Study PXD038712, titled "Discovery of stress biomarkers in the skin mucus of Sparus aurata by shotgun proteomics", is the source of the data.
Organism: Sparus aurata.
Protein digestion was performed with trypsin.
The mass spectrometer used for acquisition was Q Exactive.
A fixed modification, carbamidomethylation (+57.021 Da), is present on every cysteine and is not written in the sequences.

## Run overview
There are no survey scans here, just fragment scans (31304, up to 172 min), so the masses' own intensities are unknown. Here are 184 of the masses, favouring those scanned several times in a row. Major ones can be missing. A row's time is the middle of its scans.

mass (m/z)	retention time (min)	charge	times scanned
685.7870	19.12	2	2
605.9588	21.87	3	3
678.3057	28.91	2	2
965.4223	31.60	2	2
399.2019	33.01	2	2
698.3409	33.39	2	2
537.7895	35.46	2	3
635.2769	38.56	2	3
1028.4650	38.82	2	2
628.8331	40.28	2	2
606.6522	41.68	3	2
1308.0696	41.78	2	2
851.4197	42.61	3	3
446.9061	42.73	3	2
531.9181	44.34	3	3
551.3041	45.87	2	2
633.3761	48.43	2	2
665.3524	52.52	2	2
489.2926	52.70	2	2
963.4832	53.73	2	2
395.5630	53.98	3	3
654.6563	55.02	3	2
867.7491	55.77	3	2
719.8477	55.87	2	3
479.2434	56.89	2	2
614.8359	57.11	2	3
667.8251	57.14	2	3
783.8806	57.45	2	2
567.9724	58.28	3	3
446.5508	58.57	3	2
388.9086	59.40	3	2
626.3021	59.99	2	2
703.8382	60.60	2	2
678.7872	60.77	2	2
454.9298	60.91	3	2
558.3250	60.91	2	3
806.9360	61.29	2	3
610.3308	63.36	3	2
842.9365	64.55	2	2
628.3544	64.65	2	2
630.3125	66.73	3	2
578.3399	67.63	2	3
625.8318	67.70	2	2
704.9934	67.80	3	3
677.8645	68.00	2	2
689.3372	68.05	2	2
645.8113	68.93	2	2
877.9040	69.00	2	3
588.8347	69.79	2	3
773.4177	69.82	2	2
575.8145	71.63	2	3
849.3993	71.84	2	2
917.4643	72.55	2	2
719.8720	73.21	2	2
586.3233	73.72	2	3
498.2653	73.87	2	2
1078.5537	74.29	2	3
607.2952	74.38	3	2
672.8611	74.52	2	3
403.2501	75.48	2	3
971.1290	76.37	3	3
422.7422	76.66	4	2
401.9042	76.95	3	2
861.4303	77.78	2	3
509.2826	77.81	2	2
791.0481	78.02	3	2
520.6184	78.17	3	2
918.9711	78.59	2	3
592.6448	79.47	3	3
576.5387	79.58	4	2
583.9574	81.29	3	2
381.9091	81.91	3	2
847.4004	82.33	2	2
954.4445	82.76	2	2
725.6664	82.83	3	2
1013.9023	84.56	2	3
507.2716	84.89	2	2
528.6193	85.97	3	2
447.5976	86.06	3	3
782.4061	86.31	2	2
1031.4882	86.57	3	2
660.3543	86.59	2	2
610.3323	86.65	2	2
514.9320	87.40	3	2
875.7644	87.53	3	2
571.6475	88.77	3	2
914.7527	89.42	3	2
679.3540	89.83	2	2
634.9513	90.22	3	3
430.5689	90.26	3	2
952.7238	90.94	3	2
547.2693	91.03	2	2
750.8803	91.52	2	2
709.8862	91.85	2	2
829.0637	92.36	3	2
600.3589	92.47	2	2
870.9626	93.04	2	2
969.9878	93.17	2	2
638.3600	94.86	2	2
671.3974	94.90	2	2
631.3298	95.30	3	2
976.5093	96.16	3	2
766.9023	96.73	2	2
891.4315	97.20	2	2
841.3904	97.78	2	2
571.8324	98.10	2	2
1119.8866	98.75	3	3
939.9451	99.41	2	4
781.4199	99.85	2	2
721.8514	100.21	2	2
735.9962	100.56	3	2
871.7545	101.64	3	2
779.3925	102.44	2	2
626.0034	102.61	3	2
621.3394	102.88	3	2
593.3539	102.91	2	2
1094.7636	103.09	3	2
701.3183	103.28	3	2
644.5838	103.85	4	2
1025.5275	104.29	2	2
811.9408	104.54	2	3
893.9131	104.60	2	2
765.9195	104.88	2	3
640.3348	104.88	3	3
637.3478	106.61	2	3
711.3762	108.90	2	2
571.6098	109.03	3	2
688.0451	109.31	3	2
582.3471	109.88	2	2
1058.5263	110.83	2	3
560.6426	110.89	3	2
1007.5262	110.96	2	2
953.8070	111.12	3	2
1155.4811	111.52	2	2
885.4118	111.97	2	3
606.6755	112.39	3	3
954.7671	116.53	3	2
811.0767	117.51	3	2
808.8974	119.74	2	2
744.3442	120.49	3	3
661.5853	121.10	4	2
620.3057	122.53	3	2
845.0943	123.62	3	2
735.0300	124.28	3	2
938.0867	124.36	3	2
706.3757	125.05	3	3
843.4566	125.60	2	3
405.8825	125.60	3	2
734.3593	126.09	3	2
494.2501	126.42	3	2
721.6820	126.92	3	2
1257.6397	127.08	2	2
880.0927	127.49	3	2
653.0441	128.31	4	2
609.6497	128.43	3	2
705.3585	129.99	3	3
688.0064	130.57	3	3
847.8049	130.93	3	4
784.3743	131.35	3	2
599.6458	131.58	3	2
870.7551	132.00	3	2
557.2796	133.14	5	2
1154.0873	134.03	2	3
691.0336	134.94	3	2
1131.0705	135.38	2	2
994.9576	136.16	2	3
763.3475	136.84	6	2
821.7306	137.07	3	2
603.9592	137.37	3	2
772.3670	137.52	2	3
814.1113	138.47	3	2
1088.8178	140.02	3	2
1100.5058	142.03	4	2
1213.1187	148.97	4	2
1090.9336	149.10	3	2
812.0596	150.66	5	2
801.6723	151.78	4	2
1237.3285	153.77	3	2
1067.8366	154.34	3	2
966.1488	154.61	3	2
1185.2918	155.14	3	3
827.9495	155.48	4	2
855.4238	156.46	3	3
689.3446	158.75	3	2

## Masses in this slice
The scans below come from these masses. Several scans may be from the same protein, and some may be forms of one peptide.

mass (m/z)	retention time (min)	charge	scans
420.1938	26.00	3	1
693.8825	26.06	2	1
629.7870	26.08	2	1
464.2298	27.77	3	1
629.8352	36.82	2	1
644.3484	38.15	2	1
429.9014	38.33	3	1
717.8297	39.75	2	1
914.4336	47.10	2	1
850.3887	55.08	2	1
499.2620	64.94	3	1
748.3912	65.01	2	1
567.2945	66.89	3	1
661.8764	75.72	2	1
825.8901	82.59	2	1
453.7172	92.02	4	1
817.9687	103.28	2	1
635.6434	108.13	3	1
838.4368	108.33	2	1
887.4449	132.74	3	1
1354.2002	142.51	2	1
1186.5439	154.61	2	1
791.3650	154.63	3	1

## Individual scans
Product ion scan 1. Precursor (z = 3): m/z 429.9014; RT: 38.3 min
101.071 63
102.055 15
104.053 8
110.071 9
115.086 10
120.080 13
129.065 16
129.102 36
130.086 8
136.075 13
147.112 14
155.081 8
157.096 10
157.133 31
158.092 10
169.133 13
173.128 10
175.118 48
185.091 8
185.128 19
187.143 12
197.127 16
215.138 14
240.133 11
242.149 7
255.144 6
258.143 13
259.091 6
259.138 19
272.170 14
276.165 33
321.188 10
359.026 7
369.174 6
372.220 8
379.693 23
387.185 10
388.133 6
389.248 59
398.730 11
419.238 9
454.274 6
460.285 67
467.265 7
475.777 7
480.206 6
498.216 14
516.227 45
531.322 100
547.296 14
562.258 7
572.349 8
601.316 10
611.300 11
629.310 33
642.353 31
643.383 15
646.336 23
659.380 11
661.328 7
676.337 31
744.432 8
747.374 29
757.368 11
First choice: KEEELQAALTR, 99%
From: Myosin-9 (MYH9, A0A671YFK1)
Ions assigned: 531.322 y5, 460.285 y4, 101.071 imm. Q, 389.248 y3, 175.118 y1, 516.227 b4, 276.165 y2, 629.310 b5, 157.133 internal AL-CO, 642.353 y6-NH3, 259.138 y2-NH3, 185.128 internal AL, 197.127 internal LT-H2O, 102.055 imm. E, 215.138 internal LT, 498.216 b4-H2O, 258.143 b2, 187.143 internal LT-CO, 659.380 y6, 611.300 b5-H2O, 757.368 b6, 240.133 b2-H2O, 158.092 y1-NH3, 601.316 a5, 321.188 y6-H2O++, 387.185 b3, 372.220 y3-NH3, 185.091 b3-H2O++, 242.149 internal LQ, 369.174 b3-H2O, 388.133 internal EEE, 259.091 internal EE

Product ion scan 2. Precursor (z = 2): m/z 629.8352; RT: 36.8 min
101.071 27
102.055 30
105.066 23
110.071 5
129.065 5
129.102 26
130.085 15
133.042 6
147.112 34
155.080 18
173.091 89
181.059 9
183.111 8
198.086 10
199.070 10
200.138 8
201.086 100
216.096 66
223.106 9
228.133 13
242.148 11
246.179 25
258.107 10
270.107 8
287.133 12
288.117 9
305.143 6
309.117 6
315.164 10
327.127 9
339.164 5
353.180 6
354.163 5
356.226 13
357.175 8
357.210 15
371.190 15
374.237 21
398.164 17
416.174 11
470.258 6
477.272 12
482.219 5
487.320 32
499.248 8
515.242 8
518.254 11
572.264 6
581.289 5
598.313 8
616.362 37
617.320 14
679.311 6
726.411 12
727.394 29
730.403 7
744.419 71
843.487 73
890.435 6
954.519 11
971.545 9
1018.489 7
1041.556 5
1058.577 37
First choice: AESQVQELQVK, 99%
From: Myosin-9 (MYH9, A0A671YFK1)
Ions assigned: 201.086 b2, 173.091 a2, 843.487 y7, 744.419 y6, 216.096 internal SQ, 616.362 y5, 1058.577 y9, 147.112 y1, 487.320 y4, 102.055 imm. E, 727.394 y6-NH3, 101.071 imm. Q, 129.102 y1-H2O, 246.179 y2, 374.237 y3, 398.164 b4-H2O, 357.210 y3-NH3, 371.190 internal QEL, 130.085 y1-NH3, 228.133 internal QV, 356.226 y3-H2O, 477.272 y8-H2O++, 726.411 y6-H2O, 242.148 internal LQ, 416.174 b4, 954.519 y8-NH3, 315.164 internal SQV, 198.086 internal SQ-H2O, 258.107 internal QE, 288.117 b3, 971.545 y8, 270.107 b3-H2O, 499.248 internal QELQ, 357.175 internal VQE, 200.138 internal QV-CO, 515.242 b5, 470.258 internal VQEL, 353.180 internal QEL-H2O, 1041.556 y9-NH3, 339.164 internal VQE-H2O
Another precursor seems to contribute: SKDPNTQVGACIVNQEK (3+, m/z 629.98): 518.254 y4, 617.320 y5, 730.403 y6, 890.435 y7, 1018.489 y9

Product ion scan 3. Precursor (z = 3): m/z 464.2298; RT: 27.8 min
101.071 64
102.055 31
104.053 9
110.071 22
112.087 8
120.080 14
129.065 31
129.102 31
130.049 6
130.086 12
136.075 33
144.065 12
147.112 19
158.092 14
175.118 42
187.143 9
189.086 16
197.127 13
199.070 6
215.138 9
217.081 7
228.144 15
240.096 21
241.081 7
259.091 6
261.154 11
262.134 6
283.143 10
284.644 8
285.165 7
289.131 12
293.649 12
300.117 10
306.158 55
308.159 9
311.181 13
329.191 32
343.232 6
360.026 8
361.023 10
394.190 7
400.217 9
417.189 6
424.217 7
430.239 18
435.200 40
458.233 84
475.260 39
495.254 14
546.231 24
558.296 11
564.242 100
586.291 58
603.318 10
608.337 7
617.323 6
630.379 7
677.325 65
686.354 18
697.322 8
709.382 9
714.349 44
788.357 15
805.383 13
First choice: RATEQQLEEMR, 99%
From: Myosin-9 (MYH9, A0A671YFK1)
Ions assigned: 564.242 y4, 458.233 b4, 677.325 y5, 101.071 imm. Q, 586.291 b5, 306.158 y2, 714.349 b6, 175.118 y1, 435.200 y3, 329.191 b3, 102.055 imm. E, 546.231 y4-H2O, 430.239 a4, 686.354 a6, 228.144 b2, 788.357 y6-NH3, 158.092 y1-NH3, 805.383 y6, 311.181 b3-H2O, 289.131 y2-NH3, 293.649 b5++, 558.296 a5, 104.053 imm. M, 284.644 b5-H2O++, 112.087 imm. R-NH3, 697.322 b6-NH3, 241.081 internal EE-H2O, 394.190 y6-H2O++, 417.189 y3-H2O, 259.091 internal EE

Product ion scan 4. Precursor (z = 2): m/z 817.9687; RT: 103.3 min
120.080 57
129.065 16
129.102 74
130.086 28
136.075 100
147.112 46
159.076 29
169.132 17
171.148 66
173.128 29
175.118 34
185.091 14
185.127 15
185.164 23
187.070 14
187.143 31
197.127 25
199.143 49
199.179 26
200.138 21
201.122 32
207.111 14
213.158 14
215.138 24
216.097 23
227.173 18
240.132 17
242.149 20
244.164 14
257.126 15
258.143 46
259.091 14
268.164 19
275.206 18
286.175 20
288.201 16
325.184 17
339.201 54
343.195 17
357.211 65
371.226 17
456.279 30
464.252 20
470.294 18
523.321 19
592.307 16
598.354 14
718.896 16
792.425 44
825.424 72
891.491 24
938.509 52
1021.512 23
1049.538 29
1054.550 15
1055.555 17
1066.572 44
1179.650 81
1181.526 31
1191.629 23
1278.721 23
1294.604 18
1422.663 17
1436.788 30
First choice: VVSAVLQLGNMTFKK, 99%
From: Myosin-9 (MYH9, A0A671YFK1)
Ions assigned: 1179.650 y10, 129.102 y1-H2O, 825.424 y7, 171.148 a2, 357.211 b4, 120.080 imm. F, 339.201 b4-H2O, 938.509 y8, 199.143 b2, 147.112 y1, 258.143 internal VSA, 1066.572 y9, 1436.788 y13, 456.279 b5, 159.076 internal SA, 1049.538 y9-NH3, 130.086 y1-NH3, 185.164 internal VL-CO, 1278.721 y11, 242.149 internal LQ, 286.175 b3, 268.164 b3-H2O, 523.321 y4, 275.206 y2, 240.132 internal VSA-H2O, 371.226 internal SAVL, 718.896 y13++, 213.158 internal VL

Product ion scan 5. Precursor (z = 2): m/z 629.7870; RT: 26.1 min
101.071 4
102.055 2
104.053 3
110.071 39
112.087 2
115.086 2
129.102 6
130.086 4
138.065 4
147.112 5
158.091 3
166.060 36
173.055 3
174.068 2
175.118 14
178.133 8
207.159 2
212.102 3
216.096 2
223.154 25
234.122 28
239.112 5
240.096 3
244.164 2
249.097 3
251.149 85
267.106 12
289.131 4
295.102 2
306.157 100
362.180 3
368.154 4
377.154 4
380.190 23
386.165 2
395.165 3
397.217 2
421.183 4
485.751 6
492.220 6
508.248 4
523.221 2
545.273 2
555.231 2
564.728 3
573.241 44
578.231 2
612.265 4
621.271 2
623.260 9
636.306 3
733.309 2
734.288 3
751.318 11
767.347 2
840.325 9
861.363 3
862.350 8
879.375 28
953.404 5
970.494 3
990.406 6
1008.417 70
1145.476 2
First choice: LHEQQMADMR, 99%
From: Myosin-9 (MYH9, A0A671YFK1)
Ions assigned: 306.157 y2, 251.149 b2, 1008.417 y8, 573.241 y9++, 110.071 imm. H, 879.375 y7, 223.154 a2, 380.190 b3, 175.118 y1, 267.106 internal HE, 751.318 y6, 623.260 y5, 862.350 y7-NH3, 990.406 y8-H2O, 492.220 y4, 953.404 b8, 239.112 internal HE-CO, 368.154 internal EQQ-H2O, 508.248 b4, 289.131 y2-NH3, 421.183 y3, 377.154 internal HEQ-H2O, 101.071 imm. Q, 636.306 b5, 104.053 imm. M, 362.180 b3-H2O, 158.091 y1-NH3, 734.288 y6-NH3, 861.363 y7-H2O, 249.097 internal HE-H2O, 564.728 y9-NH3++, 395.165 internal HEQ, 102.055 imm. E, 733.309 y6-H2O, 767.347 b6, 523.221 internal HEQQ, 621.271 precursor-NH3++, 112.087 imm. R-NH3, 386.165 internal EQQ, 1145.476 y9

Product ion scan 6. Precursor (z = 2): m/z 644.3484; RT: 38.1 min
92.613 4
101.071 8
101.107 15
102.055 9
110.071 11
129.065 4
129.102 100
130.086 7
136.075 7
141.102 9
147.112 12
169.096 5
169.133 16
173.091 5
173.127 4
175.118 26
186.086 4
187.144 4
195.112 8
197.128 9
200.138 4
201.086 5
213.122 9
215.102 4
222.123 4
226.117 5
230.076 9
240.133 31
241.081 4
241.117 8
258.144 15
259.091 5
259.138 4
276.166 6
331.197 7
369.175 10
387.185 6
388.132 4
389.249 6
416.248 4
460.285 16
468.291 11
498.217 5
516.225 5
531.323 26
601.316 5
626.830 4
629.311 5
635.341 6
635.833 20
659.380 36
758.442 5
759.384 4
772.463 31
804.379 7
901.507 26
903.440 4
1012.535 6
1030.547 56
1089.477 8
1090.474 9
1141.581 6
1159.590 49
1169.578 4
Same neutral mass as scan 1, at another charge and at about the same time. Recurring here: that scan's b4, b5, y1, y2, y3, y4, y5 and y6.
First choice: KEEELQAALTR, 99%
From: Myosin-9 (MYH9, A0A671YFK1)
Ions assigned: 1030.547 y9, 1159.590 y10, 659.380 y6, 240.133 b2-H2O, 772.463 y7, 531.323 y5, 901.507 y8, 175.118 y1, 635.833 precursor-NH3++, 460.285 y4, 101.107 a1, 258.144 b2, 369.175 b3-H2O, 102.055 imm. E, 101.071 imm. Q, 241.117 b2-NH3, 387.185 b3, 389.249 y3, 1141.581 y10-H2O, 1012.535 b9, 276.166 y2, 635.341 precursor-H2O++, 601.316 a5, 498.217 b4-H2O, 516.225 b4, 259.091 internal EE, 629.311 b5, 241.081 internal EE-H2O, 259.138 y2-NH3, 388.132 internal EEE

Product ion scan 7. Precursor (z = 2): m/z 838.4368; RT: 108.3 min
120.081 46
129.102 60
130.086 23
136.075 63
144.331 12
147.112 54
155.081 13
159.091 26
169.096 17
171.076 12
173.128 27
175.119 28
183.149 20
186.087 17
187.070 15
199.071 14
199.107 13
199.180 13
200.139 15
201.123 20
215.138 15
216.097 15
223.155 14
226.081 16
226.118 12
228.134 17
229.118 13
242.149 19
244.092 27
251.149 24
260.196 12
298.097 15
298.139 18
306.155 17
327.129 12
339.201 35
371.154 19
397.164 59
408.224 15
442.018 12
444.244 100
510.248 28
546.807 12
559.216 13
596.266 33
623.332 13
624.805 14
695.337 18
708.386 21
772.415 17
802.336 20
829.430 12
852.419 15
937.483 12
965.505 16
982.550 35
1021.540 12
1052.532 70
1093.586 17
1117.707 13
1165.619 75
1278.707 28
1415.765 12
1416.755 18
First choice: VCHLLSINVTEFSR selected as M+1, 99%
From: Myosin-9 (MYH9, A0A671YFK1)
Ions assigned: 1165.619 y10, 1052.532 y9, 397.164 b3, 120.081 imm. F, 175.119 y1, 510.248 b4, 1278.707 y11, 708.386 y12++, 965.505 y8, 852.419 y7, 623.332 b5, 937.483 b8, 1415.765 y12

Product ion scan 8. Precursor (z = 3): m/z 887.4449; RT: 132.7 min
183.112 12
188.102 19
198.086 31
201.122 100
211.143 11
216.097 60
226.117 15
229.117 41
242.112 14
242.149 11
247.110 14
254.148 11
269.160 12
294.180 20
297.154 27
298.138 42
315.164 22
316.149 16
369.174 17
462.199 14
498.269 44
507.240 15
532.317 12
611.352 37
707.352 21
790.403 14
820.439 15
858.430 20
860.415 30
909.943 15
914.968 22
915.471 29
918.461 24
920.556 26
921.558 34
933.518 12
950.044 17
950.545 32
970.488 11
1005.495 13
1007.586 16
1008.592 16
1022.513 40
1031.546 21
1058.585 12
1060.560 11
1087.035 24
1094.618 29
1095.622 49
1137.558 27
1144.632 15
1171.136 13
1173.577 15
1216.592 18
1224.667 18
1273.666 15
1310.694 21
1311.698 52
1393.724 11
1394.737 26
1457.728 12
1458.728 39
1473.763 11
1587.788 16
First choice: DLSATESQLQDAQELLQEETRQK, 90%
From: Myosin-9 (MYH9, A0A671YFK1)
Ions assigned: 201.122 a2, 298.138 b3-H2O, 229.117 b2, 1022.513 y17++, 915.471 y15++ isotope, 1137.558 y19++, 918.461 y7, 1087.035 y18++, 914.968 y15++, 1031.546 y8, 858.430 y14++, 1216.592 y21++, 369.174 b4-H2O, 316.149 b3, 1587.788 y13, 1144.632 y9, 1273.666 y10, 790.403 y6, 532.317 y4, 970.488 y16-NH3++
Another precursor seems to contribute: TPLSAAAHTHPVYCVNVVGTQNANNLISISTDGK (4+, m/z 888.20): 507.240 y5, 707.352 y7, 820.439 y8, 933.518 y9

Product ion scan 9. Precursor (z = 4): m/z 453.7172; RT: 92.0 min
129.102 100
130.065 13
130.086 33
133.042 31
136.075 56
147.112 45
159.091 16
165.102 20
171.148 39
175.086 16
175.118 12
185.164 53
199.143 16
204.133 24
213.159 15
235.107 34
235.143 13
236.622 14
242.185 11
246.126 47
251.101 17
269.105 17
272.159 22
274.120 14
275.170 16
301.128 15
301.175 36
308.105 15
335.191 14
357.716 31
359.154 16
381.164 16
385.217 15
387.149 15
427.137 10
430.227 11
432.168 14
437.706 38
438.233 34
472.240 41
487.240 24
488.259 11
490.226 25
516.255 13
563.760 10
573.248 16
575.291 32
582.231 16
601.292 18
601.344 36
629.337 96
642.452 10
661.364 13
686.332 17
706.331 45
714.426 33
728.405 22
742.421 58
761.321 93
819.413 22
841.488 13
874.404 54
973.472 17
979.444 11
First choice: LKDDVDFCIMHYAGK, 99%
From: Myosin-9 (MYH9, A0A671YFK1)
Ions assigned: 129.102 y1-H2O, 136.075 imm. Y, 706.331 y6, 147.112 y1, 472.240 b4, 438.233 y4, 130.086 y1-NH3, 575.291 y5, 133.042 imm. C(cam), 490.226 y8++, 204.133 y2, 819.413 y7, 686.332 b6, 275.170 y3, 359.154 internal KDD, 236.622 b4++, 432.168 internal MHY, 979.444 y8, 242.185 b2, 563.760 y9++
Another precursor seems to contribute: LDRPFLVVICEHSTK (4+, m/z 454.25): 335.191 y3, 385.217 b3, 601.292 y5, 629.337 b5, 742.421 b6, 761.321 y6, 841.488 b7, 874.404 y7, 973.472 y8

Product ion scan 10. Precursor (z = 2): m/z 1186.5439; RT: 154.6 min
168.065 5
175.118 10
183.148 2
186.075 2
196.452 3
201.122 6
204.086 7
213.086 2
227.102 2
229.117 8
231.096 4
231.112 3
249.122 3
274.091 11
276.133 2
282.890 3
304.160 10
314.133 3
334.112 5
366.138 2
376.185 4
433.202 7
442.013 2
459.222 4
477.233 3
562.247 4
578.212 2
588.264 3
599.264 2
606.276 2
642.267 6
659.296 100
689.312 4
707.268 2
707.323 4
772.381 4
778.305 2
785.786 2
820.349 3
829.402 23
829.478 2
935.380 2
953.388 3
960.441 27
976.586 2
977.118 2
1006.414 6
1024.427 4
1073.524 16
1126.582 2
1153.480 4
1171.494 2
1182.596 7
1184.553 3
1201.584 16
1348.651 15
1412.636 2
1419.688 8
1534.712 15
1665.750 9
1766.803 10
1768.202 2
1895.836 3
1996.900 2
First choice: DLFTETMDAFQIMGIPEEER, 99%
From: Myosin-9 (MYH9, A0A671YFK1)
Ions assigned: 659.296 y5, 960.441 y8, 829.402 y7, 1073.524 y9, 1201.584 y10, 1348.651 y11, 1534.712 y13, 175.118 y1, 1766.803 y15, 304.160 y2, 1665.750 y14, 1419.688 y12, 229.117 b2, 433.202 y3, 201.122 a2, 642.267 y5-NH3, 1006.414 b9-H2O, 772.381 y6, 1024.427 b9, 707.323 b6, 459.222 b4-H2O, 1153.480 b10-H2O, 376.185 b3, 689.312 b6-H2O, 231.096 internal TE, 562.247 y4, 231.112 internal FT-H2O, 588.264 b5-H2O, 477.233 b4, 1895.836 y16, 1184.553 y10-NH3, 820.349 b7-H2O, 249.122 internal FT, 953.388 b8, 213.086 internal TE-H2O, 935.380 b8-H2O, 1996.900 y17, 1412.636 b12, 606.276 b5, 276.133 internal FQ, 227.102 internal PE, 1171.494 b10

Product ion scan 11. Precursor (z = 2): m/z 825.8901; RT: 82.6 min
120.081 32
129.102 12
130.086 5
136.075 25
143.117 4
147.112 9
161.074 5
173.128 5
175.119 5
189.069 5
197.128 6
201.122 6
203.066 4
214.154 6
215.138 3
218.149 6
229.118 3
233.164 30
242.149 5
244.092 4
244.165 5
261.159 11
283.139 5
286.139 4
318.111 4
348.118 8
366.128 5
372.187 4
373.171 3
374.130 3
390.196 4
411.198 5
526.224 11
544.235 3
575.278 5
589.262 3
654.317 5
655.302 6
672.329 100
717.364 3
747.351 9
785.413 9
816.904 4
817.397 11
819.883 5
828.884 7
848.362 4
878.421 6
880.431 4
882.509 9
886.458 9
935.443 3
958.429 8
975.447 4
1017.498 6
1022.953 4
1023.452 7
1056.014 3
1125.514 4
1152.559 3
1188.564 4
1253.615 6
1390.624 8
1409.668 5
First choice: FLSN(deam)GNMTIPGQQDK, 95%
From: Myosin-9 (MYH9, A0A671YFK1)
Ions assigned: 672.329 y6, 120.081 imm. F, 233.164 a2, 129.102 y1-H2O, 526.224 internal PGQQD, 261.159 b2, 147.112 y1, 785.413 y7, 886.458 y8, 1390.624 y13, 1017.498 y9, 197.128 internal TI-H2O, 655.302 y6-NH3, 201.122 internal LS, 173.128 internal LS-CO, 411.198 internal PGQQ, 575.278 y5, 283.139 internal PGQ, 654.317 y6-H2O, 130.086 y1-NH3, 390.196 y3, 1188.564 y11, 372.187 y3-H2O, 244.092 internal QD, 203.066 internal SN(deam), 848.362 b8-H2O, 215.138 internal TI, 373.171 y3-NH3, 374.130 internal SN(deam)GN

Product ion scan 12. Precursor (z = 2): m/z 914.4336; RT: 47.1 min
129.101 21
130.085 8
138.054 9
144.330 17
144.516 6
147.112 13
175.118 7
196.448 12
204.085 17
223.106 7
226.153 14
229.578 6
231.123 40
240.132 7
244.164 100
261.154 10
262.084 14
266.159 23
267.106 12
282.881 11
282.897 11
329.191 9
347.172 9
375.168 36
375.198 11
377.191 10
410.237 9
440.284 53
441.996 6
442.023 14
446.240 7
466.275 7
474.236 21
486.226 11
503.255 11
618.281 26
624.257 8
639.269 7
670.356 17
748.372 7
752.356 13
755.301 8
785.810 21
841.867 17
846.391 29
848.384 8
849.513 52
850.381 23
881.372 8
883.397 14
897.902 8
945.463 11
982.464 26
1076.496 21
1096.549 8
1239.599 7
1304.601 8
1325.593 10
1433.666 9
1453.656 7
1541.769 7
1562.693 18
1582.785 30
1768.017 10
First choice: KHEEDIMVLDDQNNK, 99%
From: Myosin-9 (MYH9, A0A671YFK1)
Ions assigned: 846.391 y7, 982.464 b8, 618.281 y5, 266.159 b2, 850.381 y14++, 1076.496 y9, 129.101 y1-H2O, 1562.693 y13, 841.867 y14-NH3++, 883.397 b7, 752.356 b6, 147.112 y1, 503.255 y4, 375.198 y3, 486.226 y4-NH3, 945.463 y8, 377.191 b3-H2O, 261.154 y2, 1325.593 b11, 1433.666 y12, 130.085 y1-NH3, 1304.601 y11, 1453.656 b12, 639.269 b5

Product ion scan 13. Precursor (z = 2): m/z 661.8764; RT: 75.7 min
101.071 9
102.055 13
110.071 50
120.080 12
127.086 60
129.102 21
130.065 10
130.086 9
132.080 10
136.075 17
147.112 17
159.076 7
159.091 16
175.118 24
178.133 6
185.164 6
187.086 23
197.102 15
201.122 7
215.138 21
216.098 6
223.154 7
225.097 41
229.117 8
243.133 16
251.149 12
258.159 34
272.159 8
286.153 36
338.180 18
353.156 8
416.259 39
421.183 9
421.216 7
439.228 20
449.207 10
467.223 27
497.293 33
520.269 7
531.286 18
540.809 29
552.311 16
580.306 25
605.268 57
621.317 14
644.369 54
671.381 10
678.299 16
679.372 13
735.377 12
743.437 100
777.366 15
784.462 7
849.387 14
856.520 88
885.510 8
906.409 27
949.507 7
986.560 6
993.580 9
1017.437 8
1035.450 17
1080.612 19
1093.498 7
First choice: LESHLVLDQLR, 99%
From: Myosin-9 (MYH9, A0A671YFK1)
Ions assigned: 743.437 y6, 856.520 y7, 644.369 y5, 110.071 imm. H, 225.097 internal SH, 416.259 y3, 497.293 y8++, 540.809 y9++, 467.223 b4, 580.306 b5, 175.118 y1, 215.138 a2, 439.228 a4, 1080.612 y9, 531.286 y4, 338.180 internal SHL, 552.311 a5, 243.133 b2, 197.102 internal SH-CO, 679.372 b6, 102.055 imm. E, 251.149 internal HL, 449.207 b4-H2O, 101.071 imm. Q, 993.580 y8, 229.117 internal LD, 201.122 internal LD-CO, 223.154 internal HL-CO
Another precursor seems to contribute: HNTPPMVLDDELTASSQK (3+, m/z 661.65): 147.112 y1, 353.156 b3, 520.269 y5, 621.317 y6, 678.299 b6, 777.366 b7, 1093.498 y10

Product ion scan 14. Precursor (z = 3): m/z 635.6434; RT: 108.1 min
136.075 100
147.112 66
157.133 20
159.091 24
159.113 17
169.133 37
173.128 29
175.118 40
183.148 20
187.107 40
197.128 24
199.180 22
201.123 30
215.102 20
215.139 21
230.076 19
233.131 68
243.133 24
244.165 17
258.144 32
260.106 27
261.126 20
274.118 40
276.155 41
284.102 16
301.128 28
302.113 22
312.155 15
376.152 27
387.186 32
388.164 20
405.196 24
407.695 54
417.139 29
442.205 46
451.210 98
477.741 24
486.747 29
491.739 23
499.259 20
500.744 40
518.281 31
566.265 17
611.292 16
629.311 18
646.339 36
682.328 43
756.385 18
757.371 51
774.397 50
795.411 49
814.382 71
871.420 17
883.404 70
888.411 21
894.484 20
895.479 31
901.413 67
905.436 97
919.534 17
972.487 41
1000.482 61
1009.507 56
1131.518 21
First choice: YHRELDSVMQQLEEK, 99%
From: Myosin-9 (MYH9, A0A671YFK1)
Ions assigned: 136.075 imm. Y, 451.210 b7++, 905.436 y7, 814.382 b6, 883.404 b7-H2O, 901.413 b7, 147.112 y1, 1000.482 b8, 407.695 b6++, 757.371 y6-NH3, 774.397 y6, 442.205 b7-H2O++, 682.328 b5-NH3, 276.155 y2, 972.487 a8, 187.107 internal SV, 500.744 b8++, 646.339 y5, 387.186 y3-H2O, 258.144 y2-H2O, 518.281 y4, 301.128 b2, 260.106 internal MQ, 405.196 y3, 243.133 internal EL, 491.739 b8-H2O++, 1131.518 b9, 888.411 y7-NH3, 215.139 internal EL-CO, 388.164 internal MQQ, 629.311 y5-NH3, 756.385 y6-H2O, 159.113 internal SV-CO, 566.265 b9++, 871.420 y14++

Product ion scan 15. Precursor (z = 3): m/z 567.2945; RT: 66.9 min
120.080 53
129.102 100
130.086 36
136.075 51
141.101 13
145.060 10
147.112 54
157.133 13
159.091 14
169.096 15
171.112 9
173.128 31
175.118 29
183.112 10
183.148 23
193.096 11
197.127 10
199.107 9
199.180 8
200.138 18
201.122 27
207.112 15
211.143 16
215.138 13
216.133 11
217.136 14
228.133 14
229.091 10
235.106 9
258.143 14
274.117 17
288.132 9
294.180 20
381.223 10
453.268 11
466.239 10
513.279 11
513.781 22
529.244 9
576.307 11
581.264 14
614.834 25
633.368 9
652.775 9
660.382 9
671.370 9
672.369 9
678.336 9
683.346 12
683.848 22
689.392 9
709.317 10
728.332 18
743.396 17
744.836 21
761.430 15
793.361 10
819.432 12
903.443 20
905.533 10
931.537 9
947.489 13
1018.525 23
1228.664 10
First choice: SGVNNPLAQADWATKK, 90%
From: Myosin-9 (MYH9, A0A671YFK1)
Ions assigned: 129.102 y1-H2O, 147.112 y1, 130.086 y1-NH3, 614.834 y11++, 1018.525 y9, 159.091 imm. W, 947.489 y8, 819.432 y7, 216.133 a3, 145.060 b2, 1228.664 y11, 633.368 y5

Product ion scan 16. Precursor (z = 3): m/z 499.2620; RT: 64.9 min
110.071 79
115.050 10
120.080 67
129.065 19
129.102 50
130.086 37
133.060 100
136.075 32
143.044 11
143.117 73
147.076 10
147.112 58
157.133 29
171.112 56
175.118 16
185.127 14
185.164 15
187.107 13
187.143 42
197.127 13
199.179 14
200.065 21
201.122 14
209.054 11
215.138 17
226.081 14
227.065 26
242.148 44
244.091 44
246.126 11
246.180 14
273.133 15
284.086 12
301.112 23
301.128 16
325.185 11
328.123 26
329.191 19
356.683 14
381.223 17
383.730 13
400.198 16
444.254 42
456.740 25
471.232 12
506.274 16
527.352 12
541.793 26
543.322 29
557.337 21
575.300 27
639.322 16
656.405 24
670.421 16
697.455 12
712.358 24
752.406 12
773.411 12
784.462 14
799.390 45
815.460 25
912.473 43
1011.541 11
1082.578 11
First choice: DQGIAVLSHGELEK, 99%
From: Myosin-9 (MYH9, A0A671YFK1)
Ions assigned: 110.071 imm. H, 147.112 y1, 129.102 y1-H2O, 799.390 y7, 242.148 internal GIA, 244.091 b2, 912.473 y8, 130.086 y1-NH3, 575.300 y5, 227.065 b2-NH3, 541.793 y10++, 456.740 y8++, 712.358 y6, 301.112 b3, 400.198 y7++, 506.274 y9++, 356.683 y6++, 226.081 b2-H2O, 284.086 b3-NH3, 1082.578 y10, 1011.541 y9

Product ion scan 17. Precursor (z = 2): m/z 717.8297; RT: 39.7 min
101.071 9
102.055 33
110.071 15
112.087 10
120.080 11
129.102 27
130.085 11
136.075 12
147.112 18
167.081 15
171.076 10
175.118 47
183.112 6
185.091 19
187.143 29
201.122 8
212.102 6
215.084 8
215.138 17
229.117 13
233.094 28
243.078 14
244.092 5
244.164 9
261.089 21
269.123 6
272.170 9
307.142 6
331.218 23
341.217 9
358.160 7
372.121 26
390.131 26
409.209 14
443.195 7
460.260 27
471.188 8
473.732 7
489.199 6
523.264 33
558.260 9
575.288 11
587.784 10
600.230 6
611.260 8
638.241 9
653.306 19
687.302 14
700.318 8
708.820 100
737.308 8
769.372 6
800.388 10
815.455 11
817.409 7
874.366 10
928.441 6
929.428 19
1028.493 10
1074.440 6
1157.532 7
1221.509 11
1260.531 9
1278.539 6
First choice: EMEVELEDERR, 99%
From: Myosin-9 (MYH9, A0A671YFK1)
Ions assigned: 708.820 precursor-H2O++, 175.118 y1, 102.055 a1, 523.264 y8++, 233.094 a2, 460.260 y3, 372.121 b3-H2O, 390.131 b3, 331.218 y2, 261.089 b2, 929.428 y7-NH3, 653.306 y10++, 409.209 y6++, 687.302 y5-NH3, 243.078 b2-H2O, 229.117 internal EV, 575.288 y4, 800.388 y6-NH3, 112.087 imm. R-NH3, 1028.493 y8-NH3, 587.784 y9++, 1260.531 b10, 558.260 y4-NH3, 201.122 internal EV-CO, 471.188 b4-H2O, 1157.532 y9-NH3, 473.732 y7++, 817.409 y6, 358.160 internal EVE, 489.199 b4, 928.441 y7-H2O, 600.230 b5-H2O

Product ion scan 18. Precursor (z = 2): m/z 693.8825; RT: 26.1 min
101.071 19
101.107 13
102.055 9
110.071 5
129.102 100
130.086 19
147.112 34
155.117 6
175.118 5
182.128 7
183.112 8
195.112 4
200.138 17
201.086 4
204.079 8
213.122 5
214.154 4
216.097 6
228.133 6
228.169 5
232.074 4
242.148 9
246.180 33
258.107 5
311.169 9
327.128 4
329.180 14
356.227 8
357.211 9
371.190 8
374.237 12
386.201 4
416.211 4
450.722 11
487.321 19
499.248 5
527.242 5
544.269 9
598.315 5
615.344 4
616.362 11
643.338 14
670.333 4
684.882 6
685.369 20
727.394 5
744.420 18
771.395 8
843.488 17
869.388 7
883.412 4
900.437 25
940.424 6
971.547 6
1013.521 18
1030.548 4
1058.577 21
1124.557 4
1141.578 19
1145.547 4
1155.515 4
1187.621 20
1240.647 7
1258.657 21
Against scan 2, the neutral mass is about 128.09 Da heavier. Shared peaks include scan 2's y2, y3, y4, y5, y6, y7, y8 and y9. Shifted by that mass: that scan's b2 to 329.180 (b3 here), b3 to 416.211 (b4 here), b4 to 544.269 (b5 here), b5 to 643.338 (b6 here).
First choice: KAESQVQELQVK, 99%
From: Myosin-9 (MYH9, A0A671YFK1)
Ions assigned: 129.102 y1-H2O, 147.112 y1, 246.180 y2, 900.437 b8, 1258.657 y11, 1058.577 y9, 1187.621 y10, 685.369 precursor-NH3++, 1141.578 b10, 130.086 y1-NH3, 101.071 imm. Q, 487.321 y4, 1013.521 b9, 744.420 y6, 843.488 y7, 200.138 b2, 329.180 b3, 643.338 b6, 101.107 a1, 374.237 y3, 450.722 b8++, 616.362 y5, 357.211 y3-NH3, 311.169 b3-H2O, 242.148 internal LQ, 102.055 imm. E, 544.269 b5, 371.190 internal QEL, 183.112 b2-NH3, 356.227 y3-H2O, 771.395 b7, 182.128 b2-H2O, 1240.647 b11, 216.097 internal SQ, 971.547 y8, 228.133 internal QV, 727.394 y6-NH3, 258.107 internal QE, 499.248 internal QELQ, 527.242 b5-NH3, 228.169 y2-H2O, 883.412 b8-NH3, 201.086 internal AE, 416.211 b4, 615.344 a6, 1124.557 b10-NH3, 214.154 internal LQ-CO, 386.201 b7++

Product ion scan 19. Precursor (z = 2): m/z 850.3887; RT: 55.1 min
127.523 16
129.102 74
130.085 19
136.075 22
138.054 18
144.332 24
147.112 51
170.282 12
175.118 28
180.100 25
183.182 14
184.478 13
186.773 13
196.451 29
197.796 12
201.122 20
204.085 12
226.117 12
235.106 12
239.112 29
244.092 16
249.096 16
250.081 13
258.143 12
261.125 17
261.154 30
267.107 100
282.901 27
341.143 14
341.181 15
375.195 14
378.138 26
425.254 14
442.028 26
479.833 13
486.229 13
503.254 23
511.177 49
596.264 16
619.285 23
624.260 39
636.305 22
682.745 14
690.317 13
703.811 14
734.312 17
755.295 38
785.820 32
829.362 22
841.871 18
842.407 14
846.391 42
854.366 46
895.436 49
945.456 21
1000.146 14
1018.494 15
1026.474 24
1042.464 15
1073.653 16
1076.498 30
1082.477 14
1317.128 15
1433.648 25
Compared with scan 12, the neutral mass is about 128.09 Da lighter. Shared peaks include that scan's y1, y2, y3, y4, y7, y8, y9 and y12. Moved by the same mass: that scan's b5 to 511.177 (b4 here), b6 to 624.260 (b5 here), b7 to 755.295 (b6 here), b8 to 854.366 (b7 here).
First choice: HEEDIMVLDDQNNK, 90%
From: Myosin-9 (MYH9, A0A671YFK1)
Ions assigned: 267.107 b2, 129.102 y1-H2O, 147.112 y1, 511.177 b4, 854.366 b7, 846.391 y7, 624.260 b5, 755.295 b6, 1076.498 y9, 261.154 y2, 239.112 a2, 378.138 b3-H2O, 1433.648 y12, 503.254 y4, 829.362 y7-NH3, 945.456 y8, 130.085 y1-NH3, 841.871 precursor-NH3++, 596.264 a5, 244.092 internal DQ, 249.096 b2-H2O, 375.195 y3, 1082.477 b9, 486.229 y4-NH3

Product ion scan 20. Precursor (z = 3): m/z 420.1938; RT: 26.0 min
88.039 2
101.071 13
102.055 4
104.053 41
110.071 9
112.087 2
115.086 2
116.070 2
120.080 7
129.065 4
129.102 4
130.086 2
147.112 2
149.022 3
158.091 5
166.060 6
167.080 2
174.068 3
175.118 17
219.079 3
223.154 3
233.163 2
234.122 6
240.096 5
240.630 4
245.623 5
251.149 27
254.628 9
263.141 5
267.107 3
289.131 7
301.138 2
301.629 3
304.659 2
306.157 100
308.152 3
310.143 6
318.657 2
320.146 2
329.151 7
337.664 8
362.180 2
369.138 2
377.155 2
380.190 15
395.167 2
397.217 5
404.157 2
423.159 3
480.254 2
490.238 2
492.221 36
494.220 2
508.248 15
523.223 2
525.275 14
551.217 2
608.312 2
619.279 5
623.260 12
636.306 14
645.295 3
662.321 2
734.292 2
Same neutral mass as scan 5, at another charge and at about the same time. Shared peaks include scan 5's b2, b3, b4, b5, y1, y2, y4 and y5.
First choice: LHEQQMADMR, 99%
From: Myosin-9 (MYH9, A0A671YFK1)
Ions assigned: 306.157 y2, 104.053 imm. M, 492.221 y4, 251.149 b2, 175.118 y1, 380.190 b3, 508.248 b4, 636.306 b5, 101.071 imm. Q, 623.260 y5, 110.071 imm. H, 254.628 b4++, 289.131 y2-NH3, 310.143 b5-NH3++, 158.091 y1-NH3, 245.623 b4-H2O++, 619.279 b5-NH3, 102.055 imm. E, 223.154 a2, 267.107 internal HE, 395.167 internal HEQ, 523.223 internal HEQQ, 318.657 b5++, 377.155 internal HEQ-H2O, 404.157 y3-NH3, 112.087 imm. R-NH3, 734.292 y6-NH3, 88.039 imm. D, 608.312 a5, 362.180 b3-H2O, 490.238 b4-H2O, 480.254 a4

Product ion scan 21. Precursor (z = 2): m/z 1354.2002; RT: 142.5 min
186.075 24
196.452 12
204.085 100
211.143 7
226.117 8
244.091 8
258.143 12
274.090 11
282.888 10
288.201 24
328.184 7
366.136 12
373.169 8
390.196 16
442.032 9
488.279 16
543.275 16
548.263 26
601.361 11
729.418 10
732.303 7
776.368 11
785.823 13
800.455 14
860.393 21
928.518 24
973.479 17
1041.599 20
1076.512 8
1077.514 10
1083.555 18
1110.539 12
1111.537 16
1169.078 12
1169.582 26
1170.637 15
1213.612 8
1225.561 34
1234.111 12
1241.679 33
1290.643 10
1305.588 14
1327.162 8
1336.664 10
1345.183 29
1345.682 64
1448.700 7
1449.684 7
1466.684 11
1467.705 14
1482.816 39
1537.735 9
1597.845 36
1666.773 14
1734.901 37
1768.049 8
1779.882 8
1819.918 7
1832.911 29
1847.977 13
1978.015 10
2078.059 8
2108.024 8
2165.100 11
First choice: KLEGDSTELHDQIAELQAQIAELR, 99%
From: Myosin-9 (MYH9, A0A671YFK1)
Ions assigned: 1345.682 precursor-NH3++, 1482.816 y13, 1734.901 y15, 1597.845 y14, 1225.561 b11, 1241.679 y11, 1345.183 precursor-H2O++, 1169.582 y21++ isotope, 288.201 y2, 928.518 y8, 860.393 b8, 1041.599 y9, 973.479 b9, 488.279 y4, 1111.537 b10 isotope, 543.275 b5, 1170.637 y10, 800.455 y7, 1666.773 b15, 1847.977 y16, 1169.078 y21++, 1110.539 b10, 601.361 y5, 1466.684 b13, 2165.100 y19, 729.418 y6, 1537.735 b14, 244.091 internal DQ, 2078.059 y18, 1779.882 b16, 1448.700 b13-H2O, 1449.684 b13-NH3

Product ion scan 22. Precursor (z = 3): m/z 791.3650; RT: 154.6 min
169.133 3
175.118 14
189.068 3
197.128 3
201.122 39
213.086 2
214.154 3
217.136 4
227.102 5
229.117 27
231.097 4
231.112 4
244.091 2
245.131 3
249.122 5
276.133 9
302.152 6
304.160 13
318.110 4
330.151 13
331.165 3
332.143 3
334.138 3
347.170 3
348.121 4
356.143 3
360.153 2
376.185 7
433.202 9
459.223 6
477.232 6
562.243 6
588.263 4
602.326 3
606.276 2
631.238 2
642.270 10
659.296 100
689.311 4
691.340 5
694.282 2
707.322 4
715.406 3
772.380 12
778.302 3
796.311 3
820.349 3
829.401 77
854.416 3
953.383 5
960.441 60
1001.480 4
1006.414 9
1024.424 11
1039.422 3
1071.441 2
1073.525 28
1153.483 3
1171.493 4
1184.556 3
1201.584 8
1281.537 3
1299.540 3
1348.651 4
Same neutral mass as scan 10, in a different charge state and at about the same time. Recurring here: scan 10's y4, y5, y6, y7, y8, y9, y10 and y11.
First choice: DLFTETMDAFQIMGIPEEER, 99%
From: Myosin-9 (MYH9, A0A671YFK1)
Ions assigned: 659.296 y5, 829.401 y7, 960.441 y8, 201.122 a2, 1073.525 y9, 229.117 b2, 175.118 y1, 330.151 y5++, 304.160 y2, 772.380 y6, 1024.424 b9, 642.270 y5-NH3, 276.133 internal FQ, 1006.414 b9-H2O, 433.202 y3, 1201.584 y10, 376.185 b3, 302.152 internal IMG, 459.223 b4-H2O, 562.243 y4, 477.232 b4, 249.122 internal FT, 227.102 internal PE, 953.383 b8, 231.097 internal TE, 231.112 internal FT-H2O, 1348.651 y11, 707.322 b6, 217.136 internal IM-CO, 318.110 internal MDA, 588.263 b5-H2O, 1171.493 b10, 689.311 b6-H2O, 348.121 internal TMD, 1184.556 y10-NH3, 356.143 internal PEE, 334.138 internal DAF, 332.143 internal TET, 189.068 internal MG, 820.349 b7-H2O, 347.170 internal AFQ, 245.131 internal IM, 1281.537 b11-H2O, 1299.540 b11, 1153.483 b10-H2O, 213.086 internal TE-H2O, 606.276 b5

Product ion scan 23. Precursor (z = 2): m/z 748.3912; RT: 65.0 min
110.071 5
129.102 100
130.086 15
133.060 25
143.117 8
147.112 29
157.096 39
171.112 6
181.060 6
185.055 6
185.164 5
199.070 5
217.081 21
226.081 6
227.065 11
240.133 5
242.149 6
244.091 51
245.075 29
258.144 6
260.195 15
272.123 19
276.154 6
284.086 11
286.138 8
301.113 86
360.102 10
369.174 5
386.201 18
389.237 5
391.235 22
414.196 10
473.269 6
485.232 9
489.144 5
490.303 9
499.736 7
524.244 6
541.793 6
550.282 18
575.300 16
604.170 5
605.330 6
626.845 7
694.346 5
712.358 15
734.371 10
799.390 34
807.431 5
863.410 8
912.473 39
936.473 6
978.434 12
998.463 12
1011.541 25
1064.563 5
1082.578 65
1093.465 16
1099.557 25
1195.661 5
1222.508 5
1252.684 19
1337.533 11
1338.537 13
The same neutral mass as scan 16, at another charge and at about the same time. Shared peaks include scan 16's y1, y5, y6, y7, y8, y9, y10 and y10++.
First choice: DQGIAVLSHGELEK, 99%
From: Myosin-9 (MYH9, A0A671YFK1)
Ions assigned: 129.102 y1-H2O, 301.113 b3, 1082.578 y10, 244.091 b2, 912.473 y8, 799.390 y7, 147.112 y1, 1011.541 y9, 1252.684 y12, 386.201 a4, 575.300 y5, 130.086 y1-NH3, 712.358 y6, 227.065 b2-NH3, 284.086 b3-NH3, 414.196 b4, 485.232 b5, 143.117 internal GI-CO, 626.845 y12++, 276.154 y2, 258.144 y2-H2O, 541.793 y10++, 242.149 internal GIA, 226.081 b2-H2O, 171.112 internal GI, 694.346 y6-H2O, 1195.661 y11, 389.237 y3, 110.071 imm. H, 1064.563 y10-H2O
Another precursor seems to contribute: GVDEDDEEDVMLK (2+, m/z 747.32): 157.096 b2, 260.195 y2, 272.123 b3, 391.235 y3, 490.303 y4, 605.330 y5, 734.371 y6, 863.410 y7, 978.434 y8, 1093.465 y9, 1222.508 y10, 1337.533 y11

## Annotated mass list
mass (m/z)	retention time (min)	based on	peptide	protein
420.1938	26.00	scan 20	LHEQQMADMR	MYH9
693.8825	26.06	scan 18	KAESQVQELQVK	MYH9
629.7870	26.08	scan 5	LHEQQMADMR	MYH9
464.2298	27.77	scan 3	RATEQQLEEMR	MYH9
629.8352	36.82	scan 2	AESQVQELQVK	MYH9
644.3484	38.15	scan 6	KEEELQAALTR	MYH9
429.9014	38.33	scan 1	KEEELQAALTR	MYH9
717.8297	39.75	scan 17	EMEVELEDERR	MYH9
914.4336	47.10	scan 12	KHEEDIMVLDDQNNK	MYH9
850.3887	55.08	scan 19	HEEDIMVLDDQNNK	MYH9
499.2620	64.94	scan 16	DQGIAVLSHGELEK	MYH9
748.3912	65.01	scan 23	DQGIAVLSHGELEK	MYH9
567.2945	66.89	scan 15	SGVNNPLAQADWATKK	MYH9
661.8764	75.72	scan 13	LESHLVLDQLR	MYH9
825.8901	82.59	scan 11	FLSN(deam)GNMTIPGQQDK	MYH9
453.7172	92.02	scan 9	LKDDVDFCIMHYAGK	MYH9
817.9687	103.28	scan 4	VVSAVLQLGNMTFKK	MYH9
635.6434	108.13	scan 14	YHRELDSVMQQLEEK	MYH9
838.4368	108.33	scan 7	VCHLLSINVTEFSR selected as M+1	MYH9
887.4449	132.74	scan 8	DLSATESQLQDAQELLQEETRQK	MYH9
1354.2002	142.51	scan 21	KLEGDSTELHDQIAELQAQIAELR	MYH9
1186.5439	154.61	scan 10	DLFTETMDAFQIMGIPEEER	MYH9
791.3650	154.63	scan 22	DLFTETMDAFQIMGIPEEER	MYH9

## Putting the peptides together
- Scans 1, 2, 3, 4, 5, 6, 7, 8, 9, 10, 11, 12, 13, 14, 15, 16, 17, 18, 19, 20, 21, 22 and 23: 19 peptides of Myosin-9 (MYH9, A0A671YFK1). These scans cover residues 13-28, 201-214, 307-341, 347-361, 379-392, 567-581, 687-697, 979-993, 1056-1079, 1085-1095, 1186-1195, 1253-1264, 1306-1328, 1394-1408, 1532-1542 and 1597-1607 of its 1960 residues.